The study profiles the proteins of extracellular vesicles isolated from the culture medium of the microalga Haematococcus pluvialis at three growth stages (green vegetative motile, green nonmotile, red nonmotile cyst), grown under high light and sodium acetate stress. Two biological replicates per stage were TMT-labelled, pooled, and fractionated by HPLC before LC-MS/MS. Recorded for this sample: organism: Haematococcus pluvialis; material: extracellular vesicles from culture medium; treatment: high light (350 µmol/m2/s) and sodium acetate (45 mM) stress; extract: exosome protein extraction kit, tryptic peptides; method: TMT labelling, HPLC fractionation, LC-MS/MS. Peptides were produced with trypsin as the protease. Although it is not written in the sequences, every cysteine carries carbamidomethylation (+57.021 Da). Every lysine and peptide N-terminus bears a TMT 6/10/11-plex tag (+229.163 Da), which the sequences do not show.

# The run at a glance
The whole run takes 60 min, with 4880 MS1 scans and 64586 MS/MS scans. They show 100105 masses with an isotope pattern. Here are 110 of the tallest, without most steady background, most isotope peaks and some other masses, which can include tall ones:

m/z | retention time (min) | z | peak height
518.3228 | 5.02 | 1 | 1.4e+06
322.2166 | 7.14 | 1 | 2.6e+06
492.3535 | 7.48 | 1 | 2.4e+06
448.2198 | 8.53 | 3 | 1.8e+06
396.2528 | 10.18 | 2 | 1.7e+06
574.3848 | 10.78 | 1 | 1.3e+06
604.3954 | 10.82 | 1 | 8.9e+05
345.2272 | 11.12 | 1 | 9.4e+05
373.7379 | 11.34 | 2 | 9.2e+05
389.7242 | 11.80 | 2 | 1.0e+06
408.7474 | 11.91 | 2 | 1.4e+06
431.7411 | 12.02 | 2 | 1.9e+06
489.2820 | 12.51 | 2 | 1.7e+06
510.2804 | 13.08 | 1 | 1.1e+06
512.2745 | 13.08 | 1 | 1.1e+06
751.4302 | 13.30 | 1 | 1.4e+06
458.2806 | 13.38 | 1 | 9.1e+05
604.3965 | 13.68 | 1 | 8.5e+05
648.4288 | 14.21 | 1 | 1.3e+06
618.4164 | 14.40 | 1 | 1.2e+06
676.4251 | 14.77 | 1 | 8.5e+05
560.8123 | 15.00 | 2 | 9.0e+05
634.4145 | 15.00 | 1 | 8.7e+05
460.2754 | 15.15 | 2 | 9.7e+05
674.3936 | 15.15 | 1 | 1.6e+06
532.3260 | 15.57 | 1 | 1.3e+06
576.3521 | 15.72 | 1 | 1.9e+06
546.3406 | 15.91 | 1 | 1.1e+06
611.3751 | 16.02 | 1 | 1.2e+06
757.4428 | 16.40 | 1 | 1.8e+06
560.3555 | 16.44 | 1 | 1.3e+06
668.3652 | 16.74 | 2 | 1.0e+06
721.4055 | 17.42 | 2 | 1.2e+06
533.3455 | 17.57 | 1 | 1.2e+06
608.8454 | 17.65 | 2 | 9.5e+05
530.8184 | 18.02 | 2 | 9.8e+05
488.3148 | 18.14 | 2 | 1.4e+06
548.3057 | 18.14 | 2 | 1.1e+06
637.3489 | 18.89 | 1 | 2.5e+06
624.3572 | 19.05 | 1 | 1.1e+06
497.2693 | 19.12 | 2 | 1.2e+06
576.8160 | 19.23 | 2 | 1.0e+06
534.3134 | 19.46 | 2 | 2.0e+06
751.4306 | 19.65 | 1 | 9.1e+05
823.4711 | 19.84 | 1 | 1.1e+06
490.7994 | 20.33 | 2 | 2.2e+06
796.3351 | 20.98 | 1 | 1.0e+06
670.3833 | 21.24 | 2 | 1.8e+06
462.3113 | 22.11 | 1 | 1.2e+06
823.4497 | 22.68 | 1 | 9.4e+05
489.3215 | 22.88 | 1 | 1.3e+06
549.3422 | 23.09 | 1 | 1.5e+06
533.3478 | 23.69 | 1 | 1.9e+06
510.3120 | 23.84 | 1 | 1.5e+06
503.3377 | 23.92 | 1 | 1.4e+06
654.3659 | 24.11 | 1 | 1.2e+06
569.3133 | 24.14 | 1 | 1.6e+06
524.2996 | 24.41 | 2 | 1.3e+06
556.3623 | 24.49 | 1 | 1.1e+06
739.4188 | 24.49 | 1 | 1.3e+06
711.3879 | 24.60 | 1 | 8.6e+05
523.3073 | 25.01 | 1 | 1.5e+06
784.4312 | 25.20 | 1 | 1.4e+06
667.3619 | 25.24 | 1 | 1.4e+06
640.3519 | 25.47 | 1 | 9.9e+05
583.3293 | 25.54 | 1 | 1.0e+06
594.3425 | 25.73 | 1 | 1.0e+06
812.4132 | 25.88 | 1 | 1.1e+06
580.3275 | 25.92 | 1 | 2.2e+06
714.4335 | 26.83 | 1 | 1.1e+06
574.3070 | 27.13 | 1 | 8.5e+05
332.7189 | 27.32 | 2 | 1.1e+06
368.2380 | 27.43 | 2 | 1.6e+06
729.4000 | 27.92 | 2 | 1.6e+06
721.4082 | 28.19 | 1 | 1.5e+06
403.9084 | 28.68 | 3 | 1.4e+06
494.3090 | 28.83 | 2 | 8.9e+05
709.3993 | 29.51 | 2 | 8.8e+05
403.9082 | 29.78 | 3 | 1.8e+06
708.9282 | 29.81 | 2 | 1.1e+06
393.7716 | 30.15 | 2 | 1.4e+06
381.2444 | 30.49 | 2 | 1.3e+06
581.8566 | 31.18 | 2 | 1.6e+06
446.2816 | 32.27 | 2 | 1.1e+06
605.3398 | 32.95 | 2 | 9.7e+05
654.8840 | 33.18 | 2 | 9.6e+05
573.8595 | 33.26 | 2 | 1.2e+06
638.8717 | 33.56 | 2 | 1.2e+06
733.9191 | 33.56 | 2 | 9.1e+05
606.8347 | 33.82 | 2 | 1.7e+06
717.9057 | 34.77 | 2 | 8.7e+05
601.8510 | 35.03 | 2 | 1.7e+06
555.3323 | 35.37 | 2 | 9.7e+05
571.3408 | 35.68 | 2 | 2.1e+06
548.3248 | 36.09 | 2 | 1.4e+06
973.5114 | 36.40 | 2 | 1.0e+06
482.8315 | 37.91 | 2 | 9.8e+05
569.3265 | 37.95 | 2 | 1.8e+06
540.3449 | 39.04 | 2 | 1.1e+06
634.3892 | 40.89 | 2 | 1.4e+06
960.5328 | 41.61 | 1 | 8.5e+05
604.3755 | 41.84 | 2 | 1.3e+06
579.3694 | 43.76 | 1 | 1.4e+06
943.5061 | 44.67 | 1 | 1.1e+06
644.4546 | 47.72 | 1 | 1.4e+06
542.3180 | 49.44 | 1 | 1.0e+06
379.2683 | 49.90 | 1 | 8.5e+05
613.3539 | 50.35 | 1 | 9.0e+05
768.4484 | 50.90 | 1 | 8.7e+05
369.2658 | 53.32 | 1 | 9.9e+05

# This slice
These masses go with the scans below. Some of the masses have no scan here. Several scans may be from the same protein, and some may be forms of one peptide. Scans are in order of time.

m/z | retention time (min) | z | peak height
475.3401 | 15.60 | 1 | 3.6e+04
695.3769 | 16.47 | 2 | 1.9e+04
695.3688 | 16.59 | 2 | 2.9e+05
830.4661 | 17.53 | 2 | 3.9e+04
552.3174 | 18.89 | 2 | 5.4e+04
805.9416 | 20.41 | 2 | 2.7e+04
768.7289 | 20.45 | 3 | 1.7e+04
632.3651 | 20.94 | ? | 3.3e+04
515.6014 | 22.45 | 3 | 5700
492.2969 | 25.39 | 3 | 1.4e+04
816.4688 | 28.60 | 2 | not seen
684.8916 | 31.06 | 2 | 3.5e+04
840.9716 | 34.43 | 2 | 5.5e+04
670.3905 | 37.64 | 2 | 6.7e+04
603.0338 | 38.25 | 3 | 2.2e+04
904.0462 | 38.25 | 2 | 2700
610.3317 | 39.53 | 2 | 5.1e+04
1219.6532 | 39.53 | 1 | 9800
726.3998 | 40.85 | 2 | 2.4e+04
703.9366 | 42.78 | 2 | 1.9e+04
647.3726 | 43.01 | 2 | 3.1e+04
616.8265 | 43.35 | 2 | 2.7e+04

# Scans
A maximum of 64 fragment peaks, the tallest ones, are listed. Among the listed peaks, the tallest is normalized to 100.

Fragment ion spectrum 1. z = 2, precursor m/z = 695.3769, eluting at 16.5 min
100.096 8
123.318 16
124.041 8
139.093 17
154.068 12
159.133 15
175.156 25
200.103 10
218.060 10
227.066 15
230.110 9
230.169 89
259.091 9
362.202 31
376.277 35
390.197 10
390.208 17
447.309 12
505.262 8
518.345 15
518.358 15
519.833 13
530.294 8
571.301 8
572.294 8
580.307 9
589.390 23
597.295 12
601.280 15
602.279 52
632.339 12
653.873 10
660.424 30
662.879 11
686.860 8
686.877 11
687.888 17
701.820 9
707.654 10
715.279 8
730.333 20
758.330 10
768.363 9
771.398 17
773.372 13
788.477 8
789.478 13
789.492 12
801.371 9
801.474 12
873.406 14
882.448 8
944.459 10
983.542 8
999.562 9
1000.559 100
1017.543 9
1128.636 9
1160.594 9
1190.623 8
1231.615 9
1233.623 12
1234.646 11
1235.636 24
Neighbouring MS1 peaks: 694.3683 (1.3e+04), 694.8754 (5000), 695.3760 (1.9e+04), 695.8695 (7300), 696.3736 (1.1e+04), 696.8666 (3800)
Fragment matches:
whole tag	230.17
a1	362.20
y1	376.28
b1	390.20
y2	447.31
y3	518.35
y4	589.39
b3	602.28
y5	660.42
p-NH3++	686.86
b4	730.33
a5	773.37
y6	788.48
b5	801.37
y8-NH3	983.54
y8	1000.56
Proposed sequence: CPDQAAAAK [99%]

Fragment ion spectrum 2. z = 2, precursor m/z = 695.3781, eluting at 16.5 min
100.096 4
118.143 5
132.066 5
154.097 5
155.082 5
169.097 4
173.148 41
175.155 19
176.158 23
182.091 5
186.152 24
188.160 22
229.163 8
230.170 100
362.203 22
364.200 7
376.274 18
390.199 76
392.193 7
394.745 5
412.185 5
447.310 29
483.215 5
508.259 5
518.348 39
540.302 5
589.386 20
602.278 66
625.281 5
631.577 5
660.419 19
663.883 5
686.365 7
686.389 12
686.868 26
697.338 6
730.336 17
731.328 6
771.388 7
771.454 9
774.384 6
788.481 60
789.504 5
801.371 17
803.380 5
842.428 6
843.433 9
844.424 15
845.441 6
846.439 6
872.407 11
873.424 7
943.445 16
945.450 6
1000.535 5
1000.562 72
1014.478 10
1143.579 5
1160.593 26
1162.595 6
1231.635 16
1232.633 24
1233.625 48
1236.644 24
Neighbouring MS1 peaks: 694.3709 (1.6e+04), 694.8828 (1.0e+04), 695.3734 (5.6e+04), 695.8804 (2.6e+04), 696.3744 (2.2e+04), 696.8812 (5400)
Same precursor as scan 1 and at about the same time. Shared peaks include scan 1's b5, y1, y2, y3, y4, y5, y6 and y8.
Fragment matches:
whole tag	230.17
a1	362.20
y1	376.27
b1	390.20
y6++	394.75
y2	447.31
int(PDQAA)	483.22
y3	518.35
y4	589.39
b3	602.28
y5	660.42
p-H2O++	686.37
p-NH3++	686.87
b4	730.34
y6-NH3	771.45
y6	788.48
b5	801.37
b6	872.41
b7	943.45
y8	1000.56
b8	1014.48
Proposed sequence: CPDQAAAAK [99%]

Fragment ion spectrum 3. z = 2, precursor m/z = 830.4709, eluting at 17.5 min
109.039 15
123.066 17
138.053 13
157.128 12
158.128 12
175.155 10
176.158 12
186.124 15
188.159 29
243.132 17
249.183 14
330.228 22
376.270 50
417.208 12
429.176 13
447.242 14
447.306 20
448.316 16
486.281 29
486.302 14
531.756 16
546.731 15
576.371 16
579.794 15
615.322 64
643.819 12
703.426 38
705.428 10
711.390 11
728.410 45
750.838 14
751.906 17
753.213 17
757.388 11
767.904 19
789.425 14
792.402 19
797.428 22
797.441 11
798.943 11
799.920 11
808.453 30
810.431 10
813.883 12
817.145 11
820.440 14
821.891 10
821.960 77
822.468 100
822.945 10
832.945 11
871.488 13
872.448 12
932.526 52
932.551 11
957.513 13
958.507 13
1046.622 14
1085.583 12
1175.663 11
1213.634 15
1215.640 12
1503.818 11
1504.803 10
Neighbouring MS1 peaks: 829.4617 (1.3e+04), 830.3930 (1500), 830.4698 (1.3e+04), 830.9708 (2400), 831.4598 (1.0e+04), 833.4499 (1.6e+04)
Fragment matches:
a1	330.23
y1	376.27
y2	447.31
b2	486.28
b3	615.32
y4	703.43
b4-NH3	711.39
b4	728.41
p-NH3++	821.96
p-NH3++ 13C	822.47
y6	932.53
b6	957.51
b7	1085.58
b8	1213.63
Proposed sequence: QQEITQQQAK [99%]

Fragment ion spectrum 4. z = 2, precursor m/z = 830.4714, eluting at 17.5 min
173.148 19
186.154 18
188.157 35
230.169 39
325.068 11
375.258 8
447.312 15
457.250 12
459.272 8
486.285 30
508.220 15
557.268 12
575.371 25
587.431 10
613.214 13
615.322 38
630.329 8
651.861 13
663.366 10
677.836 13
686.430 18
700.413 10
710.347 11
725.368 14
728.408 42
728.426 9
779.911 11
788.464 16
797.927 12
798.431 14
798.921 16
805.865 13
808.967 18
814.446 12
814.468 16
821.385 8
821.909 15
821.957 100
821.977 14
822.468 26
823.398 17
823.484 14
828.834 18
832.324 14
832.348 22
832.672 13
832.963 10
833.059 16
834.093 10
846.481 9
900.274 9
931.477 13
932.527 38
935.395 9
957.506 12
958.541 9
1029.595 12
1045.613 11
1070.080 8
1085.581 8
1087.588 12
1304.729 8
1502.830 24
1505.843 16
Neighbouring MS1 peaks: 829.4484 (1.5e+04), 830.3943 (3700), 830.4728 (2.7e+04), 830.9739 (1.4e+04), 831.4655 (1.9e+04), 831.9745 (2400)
The same precursor as scan 3 and at about the same time. Shared peaks include that scan's b2, b3, b4, b6, b7, y2 and y6.
Fragment matches:
whole tag	230.17
y2	447.31
b2	486.29
y3	575.37
b3	615.32
y9++	651.86
a4	700.41
b4	728.41
y5-NH3	814.47
p-NH3++	821.96
y6	932.53
b6	957.51
y7	1045.61
b7	1085.58
Proposed sequence: QQEITQQQAK [99%]

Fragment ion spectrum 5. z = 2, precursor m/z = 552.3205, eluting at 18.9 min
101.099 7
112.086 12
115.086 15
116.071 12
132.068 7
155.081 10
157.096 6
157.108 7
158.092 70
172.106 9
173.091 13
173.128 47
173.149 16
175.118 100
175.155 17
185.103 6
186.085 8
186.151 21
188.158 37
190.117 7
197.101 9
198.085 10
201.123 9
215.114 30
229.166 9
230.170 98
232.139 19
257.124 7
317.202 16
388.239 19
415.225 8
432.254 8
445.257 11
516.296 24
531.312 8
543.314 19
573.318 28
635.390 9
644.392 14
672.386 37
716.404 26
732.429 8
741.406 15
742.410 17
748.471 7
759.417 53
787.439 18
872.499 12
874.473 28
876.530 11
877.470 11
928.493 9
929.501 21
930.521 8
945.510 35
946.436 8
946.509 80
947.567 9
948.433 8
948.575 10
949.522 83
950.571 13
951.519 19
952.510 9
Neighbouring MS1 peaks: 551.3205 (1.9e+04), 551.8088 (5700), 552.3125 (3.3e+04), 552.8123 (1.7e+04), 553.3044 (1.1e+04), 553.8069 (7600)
Fragment matches:
imm R-NH3	112.09
y1-H2O	157.11
y1-NH3	158.09
y1	175.12
int(GAG)	186.09
y2-NH3	215.11
whole tag	230.17
y2	232.14
int(AGAG)	257.12
b1	317.20
b2	388.24
y4-NH3	415.23
y4	432.25
b3	445.26
b4	516.30
p-H2O++	543.31
b5	573.32
a6	644.39
b6	672.39
y8	716.40
b7-H2O	741.41
b7	759.42
y9	787.44
b8	872.50
Proposed sequence: SAGAGVSIGR [99%]

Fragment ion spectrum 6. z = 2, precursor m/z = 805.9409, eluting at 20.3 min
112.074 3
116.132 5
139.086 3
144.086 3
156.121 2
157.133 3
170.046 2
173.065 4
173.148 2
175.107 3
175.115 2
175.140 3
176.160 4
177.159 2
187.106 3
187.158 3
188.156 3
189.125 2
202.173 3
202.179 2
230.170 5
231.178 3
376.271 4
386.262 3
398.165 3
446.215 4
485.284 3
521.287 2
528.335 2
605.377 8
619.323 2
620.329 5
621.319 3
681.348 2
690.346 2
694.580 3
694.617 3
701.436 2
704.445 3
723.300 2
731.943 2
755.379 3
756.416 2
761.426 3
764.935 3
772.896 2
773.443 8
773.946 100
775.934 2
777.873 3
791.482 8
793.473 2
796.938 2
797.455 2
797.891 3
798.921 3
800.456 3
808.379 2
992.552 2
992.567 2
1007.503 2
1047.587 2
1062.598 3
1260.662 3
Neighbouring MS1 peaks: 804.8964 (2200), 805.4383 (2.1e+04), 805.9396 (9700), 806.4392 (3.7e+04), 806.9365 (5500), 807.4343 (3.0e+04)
Fragment matches:
whole tag	230.17
y1	376.27
a3	521.29
y3	605.38
b4	620.33
y4	704.45
p-CH4SO++	773.95
y5	791.48
p-H2O++	796.94
y8	1062.60
Proposed sequence: M(ox)TAAEASVTQK [90%]

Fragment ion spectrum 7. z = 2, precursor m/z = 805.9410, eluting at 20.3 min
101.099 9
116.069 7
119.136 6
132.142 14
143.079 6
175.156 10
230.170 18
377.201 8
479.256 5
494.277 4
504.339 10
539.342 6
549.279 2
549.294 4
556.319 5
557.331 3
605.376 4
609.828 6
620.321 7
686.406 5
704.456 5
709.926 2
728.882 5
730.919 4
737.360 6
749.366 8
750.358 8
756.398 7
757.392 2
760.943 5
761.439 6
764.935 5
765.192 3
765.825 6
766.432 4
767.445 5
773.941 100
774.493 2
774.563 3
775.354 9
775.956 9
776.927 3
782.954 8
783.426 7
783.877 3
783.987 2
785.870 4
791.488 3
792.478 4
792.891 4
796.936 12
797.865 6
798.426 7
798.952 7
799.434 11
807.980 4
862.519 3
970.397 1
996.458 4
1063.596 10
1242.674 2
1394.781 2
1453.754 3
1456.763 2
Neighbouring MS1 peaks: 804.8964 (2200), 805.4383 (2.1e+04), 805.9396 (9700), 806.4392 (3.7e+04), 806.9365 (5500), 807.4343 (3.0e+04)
The same precursor as scan 6 and at about the same time. The peaks in common include scan 6's b4, y3, y4 and y5.
Fragment matches:
whole tag	230.17
b1	377.20
y2	504.34
b3	549.29
y3	605.38
b4	620.32
y4	704.46
b5	749.37
p-CH4SO++	773.94
y5	791.49
p-H2O++	796.94
y6	862.52
Proposed sequence: M(ox)TAAEASVTQK [90%]

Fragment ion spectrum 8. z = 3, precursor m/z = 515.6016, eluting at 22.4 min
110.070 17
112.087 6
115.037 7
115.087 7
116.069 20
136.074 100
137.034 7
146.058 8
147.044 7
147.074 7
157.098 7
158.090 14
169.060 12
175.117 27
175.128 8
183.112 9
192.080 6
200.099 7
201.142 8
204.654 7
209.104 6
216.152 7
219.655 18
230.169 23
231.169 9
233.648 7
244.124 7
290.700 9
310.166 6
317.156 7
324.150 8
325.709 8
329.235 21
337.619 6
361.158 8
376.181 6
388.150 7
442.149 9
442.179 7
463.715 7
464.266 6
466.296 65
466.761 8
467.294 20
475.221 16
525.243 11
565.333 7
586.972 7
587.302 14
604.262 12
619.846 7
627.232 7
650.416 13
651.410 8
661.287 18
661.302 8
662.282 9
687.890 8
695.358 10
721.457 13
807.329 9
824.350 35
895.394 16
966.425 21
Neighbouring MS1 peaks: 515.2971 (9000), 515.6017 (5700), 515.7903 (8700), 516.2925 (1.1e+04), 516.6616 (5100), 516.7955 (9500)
Fragment matches:
imm H	110.07
imm R-NH3	112.09
imm Y	136.07
y1-NH3	158.09
y1	175.12
whole tag	230.17
b2++	233.65
b4++	325.71
b1	329.24
b2	466.30
y4	475.22
y5	604.26
b4	650.42
y6	661.29
b5	721.46
y7-NH3	807.33
y7	824.35
y8	895.39
y9	966.43
Proposed sequence: VHIAAYGEGNER [99%]

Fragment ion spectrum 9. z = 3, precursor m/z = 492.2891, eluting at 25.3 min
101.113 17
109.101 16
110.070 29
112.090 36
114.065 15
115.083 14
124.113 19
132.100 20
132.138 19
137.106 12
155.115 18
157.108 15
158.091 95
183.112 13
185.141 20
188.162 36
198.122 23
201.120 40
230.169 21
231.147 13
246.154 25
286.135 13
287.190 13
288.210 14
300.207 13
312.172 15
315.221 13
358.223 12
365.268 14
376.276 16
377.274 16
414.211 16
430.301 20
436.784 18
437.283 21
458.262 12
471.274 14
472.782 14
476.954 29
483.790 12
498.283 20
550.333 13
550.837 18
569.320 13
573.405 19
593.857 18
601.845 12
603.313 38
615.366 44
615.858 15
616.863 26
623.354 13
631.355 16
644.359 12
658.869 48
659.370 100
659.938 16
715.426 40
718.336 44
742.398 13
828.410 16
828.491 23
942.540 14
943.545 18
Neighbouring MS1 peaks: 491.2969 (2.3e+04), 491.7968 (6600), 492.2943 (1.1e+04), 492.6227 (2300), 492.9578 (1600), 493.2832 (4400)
Fragment matches: none made
Proposed sequence: no confident match

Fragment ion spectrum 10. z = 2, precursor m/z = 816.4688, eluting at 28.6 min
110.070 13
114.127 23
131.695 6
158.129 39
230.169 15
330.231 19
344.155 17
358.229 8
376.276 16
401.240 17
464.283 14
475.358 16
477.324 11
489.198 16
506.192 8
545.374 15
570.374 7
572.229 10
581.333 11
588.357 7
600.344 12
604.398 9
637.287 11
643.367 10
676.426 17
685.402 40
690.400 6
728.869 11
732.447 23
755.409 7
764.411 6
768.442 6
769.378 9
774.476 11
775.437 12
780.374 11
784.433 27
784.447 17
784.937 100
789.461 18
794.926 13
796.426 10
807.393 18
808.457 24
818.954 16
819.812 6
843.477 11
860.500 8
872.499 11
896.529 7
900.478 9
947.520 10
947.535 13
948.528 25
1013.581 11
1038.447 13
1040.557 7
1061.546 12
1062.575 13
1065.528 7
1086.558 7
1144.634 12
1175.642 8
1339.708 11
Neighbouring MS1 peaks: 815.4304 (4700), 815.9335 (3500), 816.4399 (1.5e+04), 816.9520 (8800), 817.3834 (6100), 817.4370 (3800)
Fragment matches:
whole tag	230.17
a1	330.23
b1	358.23
y1	376.28
b3	570.37
b4	685.40
y5	732.45
b5-NH3	755.41
y6	789.46
b6	843.48
y7	860.50
y8	947.54
y9	1062.58
b9	1086.56
y10	1175.64
Proposed sequence: QVLDSAGGEAVK [99%]

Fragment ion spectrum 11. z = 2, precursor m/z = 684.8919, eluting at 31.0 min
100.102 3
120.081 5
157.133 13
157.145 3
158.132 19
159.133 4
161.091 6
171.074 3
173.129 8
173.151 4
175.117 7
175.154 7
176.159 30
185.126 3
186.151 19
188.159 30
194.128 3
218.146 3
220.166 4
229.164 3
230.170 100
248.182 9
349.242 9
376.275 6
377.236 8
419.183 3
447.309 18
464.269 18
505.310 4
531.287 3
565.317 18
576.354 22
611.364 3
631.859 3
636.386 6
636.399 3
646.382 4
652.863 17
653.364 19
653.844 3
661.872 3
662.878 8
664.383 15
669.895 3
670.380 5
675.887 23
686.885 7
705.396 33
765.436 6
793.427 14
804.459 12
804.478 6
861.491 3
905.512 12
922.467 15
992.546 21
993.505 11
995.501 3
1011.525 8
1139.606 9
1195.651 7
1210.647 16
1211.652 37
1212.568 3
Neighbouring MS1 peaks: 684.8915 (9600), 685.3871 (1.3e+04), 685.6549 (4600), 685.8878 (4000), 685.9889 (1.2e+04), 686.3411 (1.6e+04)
Fragment matches:
imm F	120.08
whole tag	230.17
a1	349.24
y1	376.28
b1	377.24
y2	447.31
b2	464.27
b3	565.32
y3	576.35
a4	636.39
b4	664.38
p-H2O++	675.89
y4	705.40
a5	765.44
b5	793.43
y5	804.46
y6	905.51
b6	922.47
y7	992.55
b7	993.51
Proposed sequence: FSTVEEAK [99%]

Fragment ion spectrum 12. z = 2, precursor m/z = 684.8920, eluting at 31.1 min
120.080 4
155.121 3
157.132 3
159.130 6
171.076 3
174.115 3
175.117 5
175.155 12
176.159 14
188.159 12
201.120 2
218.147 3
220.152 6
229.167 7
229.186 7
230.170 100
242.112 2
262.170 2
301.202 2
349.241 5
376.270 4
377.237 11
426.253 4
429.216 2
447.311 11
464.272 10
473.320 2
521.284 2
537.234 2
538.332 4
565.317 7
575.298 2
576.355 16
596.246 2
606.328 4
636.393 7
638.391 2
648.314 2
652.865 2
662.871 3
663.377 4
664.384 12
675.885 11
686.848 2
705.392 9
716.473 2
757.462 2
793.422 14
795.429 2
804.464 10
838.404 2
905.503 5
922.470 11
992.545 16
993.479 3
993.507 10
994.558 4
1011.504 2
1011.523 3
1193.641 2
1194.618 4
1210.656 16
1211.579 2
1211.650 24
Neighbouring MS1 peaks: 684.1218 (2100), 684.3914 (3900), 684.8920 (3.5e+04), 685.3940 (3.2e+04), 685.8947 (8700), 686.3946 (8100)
The same precursor as scan 11 and at about the same time. The peaks in common include scan 11's b7, y1, y2, y3, y4, y5, y6 and y7.
Fragment matches:
imm F	120.08
whole tag	230.17
a1	349.24
y1	376.27
b1	377.24
y2	447.31
b2	464.27
b3	565.32
y3	576.36
a4	636.39
b4	664.38
p-H2O++	675.89
y4	705.39
b5	793.42
y5	804.46
y6	905.50
b6	922.47
y7	992.55
b7	993.51
Proposed sequence: FSTVEEAK [99%]

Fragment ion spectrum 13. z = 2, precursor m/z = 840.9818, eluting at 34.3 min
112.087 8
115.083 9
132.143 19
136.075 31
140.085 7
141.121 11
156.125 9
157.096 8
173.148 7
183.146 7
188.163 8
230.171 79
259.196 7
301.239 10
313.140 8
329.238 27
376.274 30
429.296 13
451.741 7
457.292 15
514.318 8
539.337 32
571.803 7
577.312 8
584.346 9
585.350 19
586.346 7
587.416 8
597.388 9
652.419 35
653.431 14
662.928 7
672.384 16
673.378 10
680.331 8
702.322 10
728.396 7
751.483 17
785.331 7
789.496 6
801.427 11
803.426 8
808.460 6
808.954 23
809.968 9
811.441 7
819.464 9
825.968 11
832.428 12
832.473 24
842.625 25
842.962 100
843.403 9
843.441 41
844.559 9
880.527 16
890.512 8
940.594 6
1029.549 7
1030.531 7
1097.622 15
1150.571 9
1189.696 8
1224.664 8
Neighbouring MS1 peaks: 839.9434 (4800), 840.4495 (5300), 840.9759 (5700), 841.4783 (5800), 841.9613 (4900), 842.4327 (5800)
Fragment matches:
imm Y	136.08
a1	301.24
b1	329.24
y1	376.27
b3-H2O	539.34
y3	652.42
y4	751.48
b5	801.43
p-NH3++	832.47
y5	880.53
b7	1029.55
Proposed sequence: VDIM(ox)PEVYLK [95%]

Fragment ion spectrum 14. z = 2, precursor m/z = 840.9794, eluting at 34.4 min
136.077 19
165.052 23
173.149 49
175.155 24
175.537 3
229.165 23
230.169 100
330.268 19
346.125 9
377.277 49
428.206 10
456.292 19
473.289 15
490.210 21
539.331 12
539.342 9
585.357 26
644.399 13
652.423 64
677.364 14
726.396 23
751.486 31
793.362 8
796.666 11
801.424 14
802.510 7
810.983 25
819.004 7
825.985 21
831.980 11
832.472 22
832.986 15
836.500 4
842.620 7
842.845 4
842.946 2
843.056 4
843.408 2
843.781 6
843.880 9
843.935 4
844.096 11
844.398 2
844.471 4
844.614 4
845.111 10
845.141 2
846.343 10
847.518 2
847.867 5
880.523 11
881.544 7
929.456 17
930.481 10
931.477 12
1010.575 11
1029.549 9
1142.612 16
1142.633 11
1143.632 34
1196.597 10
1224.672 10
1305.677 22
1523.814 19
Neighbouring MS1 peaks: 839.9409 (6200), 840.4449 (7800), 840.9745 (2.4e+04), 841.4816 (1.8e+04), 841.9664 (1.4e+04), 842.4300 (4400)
The same precursor as scan 13 and at about the same time. Recurring here: that scan's b5, b7, y3, y4 and y5.
Fragment matches:
imm Y	136.08
whole tag	230.17
b3-H2O	539.34
y3	652.42
y4	751.49
b5	801.42
p-H2O++	831.98
p-NH3++	832.47
y5	880.52
b6	930.48
b7	1029.55
b9	1305.68
Proposed sequence: VDIM(ox)PEVYLK [75%]

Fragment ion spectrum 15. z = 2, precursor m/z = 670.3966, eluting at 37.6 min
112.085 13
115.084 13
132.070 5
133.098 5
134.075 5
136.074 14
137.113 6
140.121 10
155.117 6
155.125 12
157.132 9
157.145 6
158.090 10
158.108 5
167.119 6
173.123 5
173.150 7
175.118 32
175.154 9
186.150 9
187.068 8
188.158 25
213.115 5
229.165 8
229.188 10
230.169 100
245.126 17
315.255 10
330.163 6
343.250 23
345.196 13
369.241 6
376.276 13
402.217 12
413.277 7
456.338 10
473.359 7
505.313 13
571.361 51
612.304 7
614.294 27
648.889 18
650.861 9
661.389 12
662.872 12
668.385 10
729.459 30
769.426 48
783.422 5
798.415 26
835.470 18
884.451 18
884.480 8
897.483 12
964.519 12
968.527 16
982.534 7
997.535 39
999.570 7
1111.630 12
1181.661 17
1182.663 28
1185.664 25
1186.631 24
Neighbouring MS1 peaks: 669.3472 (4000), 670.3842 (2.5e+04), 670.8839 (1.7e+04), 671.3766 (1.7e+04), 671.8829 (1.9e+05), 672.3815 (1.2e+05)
Fragment matches:
imm Y	136.07
whole tag	230.17
a1	315.26
int(LDT)	330.16
b1	343.25
y1	376.28
b2	456.34
y2	505.31
b3	571.36
p-H2O++	661.39
y3	668.39
y4	769.43
b5	835.47
y5	884.45
b6	964.52
y6	997.54
Proposed sequence: LLDTYEK [99%]

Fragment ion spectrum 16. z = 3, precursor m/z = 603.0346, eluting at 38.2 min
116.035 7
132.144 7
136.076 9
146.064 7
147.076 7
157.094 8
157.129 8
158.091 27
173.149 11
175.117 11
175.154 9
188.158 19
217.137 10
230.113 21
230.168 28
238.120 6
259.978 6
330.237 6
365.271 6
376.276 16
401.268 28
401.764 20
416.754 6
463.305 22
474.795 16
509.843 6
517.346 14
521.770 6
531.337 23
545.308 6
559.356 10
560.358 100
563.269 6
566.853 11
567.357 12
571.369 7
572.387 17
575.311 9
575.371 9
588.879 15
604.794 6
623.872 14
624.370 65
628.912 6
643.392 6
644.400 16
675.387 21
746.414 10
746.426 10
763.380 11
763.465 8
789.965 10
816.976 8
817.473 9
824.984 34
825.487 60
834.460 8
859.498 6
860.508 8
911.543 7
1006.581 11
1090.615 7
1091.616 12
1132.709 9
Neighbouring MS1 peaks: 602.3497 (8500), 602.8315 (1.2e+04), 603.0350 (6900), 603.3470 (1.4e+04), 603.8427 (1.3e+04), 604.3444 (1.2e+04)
Fragment matches:
whole tag	230.17
y1	376.28
b3++	401.27
y2	463.31
b4++	474.80
b5++	531.34
y3	560.36
b6++	566.85
b6++ 13C	567.36
b7++	624.37
y4	675.39
y5	746.43
y6	859.50
y7	1006.58
b6	1132.71
Proposed sequence: VKDFLADPSK [99%]

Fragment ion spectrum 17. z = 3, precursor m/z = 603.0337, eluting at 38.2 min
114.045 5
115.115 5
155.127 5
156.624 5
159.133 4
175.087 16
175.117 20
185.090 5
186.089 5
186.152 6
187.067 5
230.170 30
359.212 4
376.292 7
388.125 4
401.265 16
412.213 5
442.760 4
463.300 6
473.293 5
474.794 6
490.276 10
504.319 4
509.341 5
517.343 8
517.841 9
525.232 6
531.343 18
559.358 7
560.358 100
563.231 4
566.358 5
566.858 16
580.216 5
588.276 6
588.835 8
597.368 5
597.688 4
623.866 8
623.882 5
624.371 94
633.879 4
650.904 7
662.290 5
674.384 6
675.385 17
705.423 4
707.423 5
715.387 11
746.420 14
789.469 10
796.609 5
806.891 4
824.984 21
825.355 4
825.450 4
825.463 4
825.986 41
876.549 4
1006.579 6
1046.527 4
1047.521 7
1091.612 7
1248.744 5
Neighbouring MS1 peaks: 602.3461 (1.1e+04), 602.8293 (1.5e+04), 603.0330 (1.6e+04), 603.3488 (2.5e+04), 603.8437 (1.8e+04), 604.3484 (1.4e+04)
Same precursor as scan 16 and at about the same time. The peaks in common include scan 16's b5++, b6++, b7++, y2, y3, y4, y5 and y7.
Fragment matches:
int(PS)	185.09
whole tag	230.17
b3++	401.27
y2	463.30
int(KD)	473.29
b4++	474.79
b5++	531.34
y3	560.36
b6++	566.86
b7++	624.37
y4	675.39
y5	746.42
y7	1006.58
Proposed sequence: VKDFLADPSK [99%]

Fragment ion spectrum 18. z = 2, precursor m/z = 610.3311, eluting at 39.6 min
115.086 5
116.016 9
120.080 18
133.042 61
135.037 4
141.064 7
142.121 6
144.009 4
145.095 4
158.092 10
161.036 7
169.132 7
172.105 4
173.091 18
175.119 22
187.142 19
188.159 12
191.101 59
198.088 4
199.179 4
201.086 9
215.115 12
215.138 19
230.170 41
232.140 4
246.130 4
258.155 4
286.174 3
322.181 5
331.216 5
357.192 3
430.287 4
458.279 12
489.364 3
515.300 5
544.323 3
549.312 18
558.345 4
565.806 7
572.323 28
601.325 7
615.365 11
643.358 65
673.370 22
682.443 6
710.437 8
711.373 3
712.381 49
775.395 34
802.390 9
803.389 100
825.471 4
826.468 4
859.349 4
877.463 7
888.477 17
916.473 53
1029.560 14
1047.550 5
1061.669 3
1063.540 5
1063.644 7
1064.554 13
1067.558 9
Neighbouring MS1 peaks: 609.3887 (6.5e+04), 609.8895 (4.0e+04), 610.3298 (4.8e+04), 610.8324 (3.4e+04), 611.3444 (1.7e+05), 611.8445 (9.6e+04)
Fragment matches:
imm C(cam)	133.04
y2-H2O	173.09
y2	191.10
whole tag	230.17
y3-H2O	286.17
a1	331.22
a2	430.29
b2	458.28
b3	515.30
b4	572.32
p-H2O++	601.33
a5	615.37
b5	643.36
a6	775.40
b6	803.39
a7	888.48
b7	916.47
b8	1029.56
Proposed sequence: EVGGACILTA [99%]

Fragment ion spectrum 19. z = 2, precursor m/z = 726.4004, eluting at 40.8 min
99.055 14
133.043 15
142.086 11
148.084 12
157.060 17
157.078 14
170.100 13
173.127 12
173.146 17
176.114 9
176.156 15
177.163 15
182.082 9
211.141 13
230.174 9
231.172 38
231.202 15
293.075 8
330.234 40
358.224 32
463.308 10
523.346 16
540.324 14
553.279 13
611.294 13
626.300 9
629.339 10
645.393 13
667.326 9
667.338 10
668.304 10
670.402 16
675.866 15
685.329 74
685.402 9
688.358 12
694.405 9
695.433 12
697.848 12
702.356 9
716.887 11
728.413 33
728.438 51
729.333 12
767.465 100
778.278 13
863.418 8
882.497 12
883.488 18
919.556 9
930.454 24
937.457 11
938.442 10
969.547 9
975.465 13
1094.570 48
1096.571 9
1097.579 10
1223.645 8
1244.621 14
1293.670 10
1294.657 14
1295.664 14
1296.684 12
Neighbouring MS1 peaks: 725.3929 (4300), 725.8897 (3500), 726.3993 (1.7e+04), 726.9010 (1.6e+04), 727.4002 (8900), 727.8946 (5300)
Fragment matches:
a1	330.23
b1	358.22
y2	523.35
b3-NH3	553.28
b4-H2O	667.33
b4-NH3	668.30
y3	670.40
b4	685.33
y4	767.47
y5	882.50
y7	1094.57
Proposed sequence: QPDDPFFK [80%]

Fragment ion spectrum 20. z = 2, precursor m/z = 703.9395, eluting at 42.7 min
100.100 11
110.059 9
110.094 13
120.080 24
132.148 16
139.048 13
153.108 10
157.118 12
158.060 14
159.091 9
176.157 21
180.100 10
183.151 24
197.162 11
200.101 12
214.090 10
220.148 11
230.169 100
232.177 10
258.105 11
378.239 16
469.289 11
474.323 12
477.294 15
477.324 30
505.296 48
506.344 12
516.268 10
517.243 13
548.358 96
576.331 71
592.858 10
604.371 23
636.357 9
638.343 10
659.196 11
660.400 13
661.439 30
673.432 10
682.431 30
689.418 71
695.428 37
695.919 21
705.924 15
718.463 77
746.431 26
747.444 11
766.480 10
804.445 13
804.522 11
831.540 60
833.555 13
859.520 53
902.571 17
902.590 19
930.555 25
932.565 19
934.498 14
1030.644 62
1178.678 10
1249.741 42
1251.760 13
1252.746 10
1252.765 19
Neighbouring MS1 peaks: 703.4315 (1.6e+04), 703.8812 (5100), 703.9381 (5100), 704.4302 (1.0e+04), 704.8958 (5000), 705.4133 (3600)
Fragment matches:
imm F	120.08
int(QA)	200.10
whole tag	230.17
a2	477.29
y2	477.32
b2	505.30
y3	548.36
b3	576.33
y4	661.44
b4	689.42
p-NH3++	695.43
y5	718.46
b5	746.43
y6	831.54
b6	859.52
y7	902.59
b7	930.56
y8	1030.64
Proposed sequence: FQALGIATK [99%]

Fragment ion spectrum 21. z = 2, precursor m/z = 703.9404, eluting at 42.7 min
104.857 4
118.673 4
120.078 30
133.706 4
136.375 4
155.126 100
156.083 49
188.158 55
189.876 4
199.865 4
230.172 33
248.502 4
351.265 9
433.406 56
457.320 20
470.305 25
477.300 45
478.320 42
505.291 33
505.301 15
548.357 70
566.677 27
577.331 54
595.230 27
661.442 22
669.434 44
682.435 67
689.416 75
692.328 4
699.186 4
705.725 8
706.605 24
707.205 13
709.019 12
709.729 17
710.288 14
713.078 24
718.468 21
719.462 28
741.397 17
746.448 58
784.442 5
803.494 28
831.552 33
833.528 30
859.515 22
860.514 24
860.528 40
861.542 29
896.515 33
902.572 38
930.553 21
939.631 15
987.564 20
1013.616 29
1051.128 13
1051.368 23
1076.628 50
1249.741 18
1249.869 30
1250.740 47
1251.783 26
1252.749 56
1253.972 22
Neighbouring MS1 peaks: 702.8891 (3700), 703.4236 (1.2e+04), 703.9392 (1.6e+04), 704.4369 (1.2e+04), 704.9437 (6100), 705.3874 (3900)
The same precursor as scan 20 and at about the same time. The peaks in common include that scan's b5, b6, b7, y3, y4, y5, y6 and y7.
Fragment matches:
a2	477.30
b2	505.30
y3	548.36
y4	661.44
b4	689.42
y5	718.47
b5	746.45
y6	831.55
b6	859.52
b6 13C	860.51
y7	902.57
b7	930.55
b8-H2O	1013.62
Proposed sequence: FQALGIATK [99%]

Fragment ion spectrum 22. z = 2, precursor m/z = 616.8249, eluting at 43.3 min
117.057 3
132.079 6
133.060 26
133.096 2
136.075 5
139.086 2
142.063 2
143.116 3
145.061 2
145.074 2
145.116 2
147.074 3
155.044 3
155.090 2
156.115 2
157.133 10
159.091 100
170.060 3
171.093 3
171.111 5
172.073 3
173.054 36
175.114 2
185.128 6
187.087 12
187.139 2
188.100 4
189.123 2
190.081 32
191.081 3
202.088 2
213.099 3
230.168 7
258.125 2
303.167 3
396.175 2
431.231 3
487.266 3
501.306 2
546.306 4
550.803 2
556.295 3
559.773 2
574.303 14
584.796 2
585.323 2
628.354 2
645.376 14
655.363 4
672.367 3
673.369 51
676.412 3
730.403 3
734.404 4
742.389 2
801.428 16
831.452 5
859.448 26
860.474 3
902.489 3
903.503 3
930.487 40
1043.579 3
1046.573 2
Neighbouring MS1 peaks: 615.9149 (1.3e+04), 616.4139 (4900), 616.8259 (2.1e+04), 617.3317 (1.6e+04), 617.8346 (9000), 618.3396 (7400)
Fragment matches:
y1	133.06
int(LG-CO)	143.12
int(AL-CO)	157.13
imm W	159.09
int(LG)	171.11
y2-H2O	172.07
y2-NH3	173.05
int(AL)	185.13
y2	190.08
whole tag	230.17
int(WA)	258.13
y3	303.17
b2	487.27
a3	546.31
b3-H2O	556.30
b3	574.30
a4	645.38
b4-H2O	655.36
b4	673.37
a5	831.45
b5	859.45
a6	902.49
b6	930.49
b7	1043.58
Proposed sequence: EQSVWALGN [99%]

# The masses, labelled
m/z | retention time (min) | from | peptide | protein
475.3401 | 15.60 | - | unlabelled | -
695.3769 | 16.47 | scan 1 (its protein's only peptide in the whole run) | CPDQAAAAK | Chorismate synthase (A0A699Z3F2) (rests on one peptide)
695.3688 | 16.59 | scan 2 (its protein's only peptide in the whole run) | CPDQAAAAK | Chorismate synthase (A0A699Z3F2) (rests on one peptide)
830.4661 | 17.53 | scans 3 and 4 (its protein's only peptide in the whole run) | QQEITQQQAK | TIP41-like protein (A0A699ZHC7) (rests on one peptide)
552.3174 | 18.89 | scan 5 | SAGAGVSIGR | Glutamine synthetase (A0A699YRG3)
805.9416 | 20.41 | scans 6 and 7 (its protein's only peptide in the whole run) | M(ox)TAAEASVTQK | Peptidyl-prolyl cis-trans isomerase (A0A699ZR44) (rests on one peptide)
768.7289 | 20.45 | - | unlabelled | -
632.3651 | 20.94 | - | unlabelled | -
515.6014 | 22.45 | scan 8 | VHIAAYGEGNER | Glutamine synthetase (A0A699YRG3)
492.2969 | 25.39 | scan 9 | unlabelled | -
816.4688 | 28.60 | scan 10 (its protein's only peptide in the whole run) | QVLDSAGGEAVK | Pyruvate kinase (A0A699YWI2) (rests on one peptide)
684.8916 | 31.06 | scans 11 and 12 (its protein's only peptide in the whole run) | FSTVEEAK | J domain-containing protein (A0A699ZTJ7) (rests on one peptide)
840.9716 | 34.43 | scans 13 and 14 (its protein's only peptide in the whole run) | VDIM(ox)PEVYLK | Eyespot assembly protein, ABC1 kinase family (A0A699YHP4) (rests on one peptide)
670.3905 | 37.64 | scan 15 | LLDTYEK | 60S acidic ribosomal protein P0 (A0A699ZYZ7)
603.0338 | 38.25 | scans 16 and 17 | VKDFLADPSK | 60S acidic ribosomal protein P0 (A0A699ZYZ7)
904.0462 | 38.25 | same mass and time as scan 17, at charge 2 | VKDFLADPSK | 60S acidic ribosomal protein P0 (A0A699ZYZ7)
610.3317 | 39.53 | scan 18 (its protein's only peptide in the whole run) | EVGGACILTA | 60S ribosomal protein L27a (A0A6A0AHW5) (rests on one peptide)
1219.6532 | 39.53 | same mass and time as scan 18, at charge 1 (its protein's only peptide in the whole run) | EVGGACILTA | 60S ribosomal protein L27a (A0A6A0AHW5) (rests on one peptide)
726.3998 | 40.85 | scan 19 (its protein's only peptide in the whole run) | QPDDPFFK (uncertain) | COP-II coat subunit (A0A699YCD9), if the peptide is right (rests on one peptide)
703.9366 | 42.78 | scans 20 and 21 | FQALGIATK | 60S acidic ribosomal protein P0 (A0A699ZYZ7)
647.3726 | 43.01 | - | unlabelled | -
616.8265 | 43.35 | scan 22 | EQSVWALGN | Importin subunit alpha (A0A699YLW7)

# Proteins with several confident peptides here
- Scans 5 and 8: 2 peptides of Glutamine synthetase (HaLaN_07426, A0A699YRG3, Haematococcus lacustris). These scans cover residues 307-316 and 417-428 of its 492 residues.
- Scans 15, 16, 17, 20 and 21: 3 peptides of 60S acidic ribosomal protein P0 (HaLaN_21243, A0A699ZYZ7, Haematococcus lacustris). These scans cover residues 20-26, 138-146 and 265-274 of its 277 residues.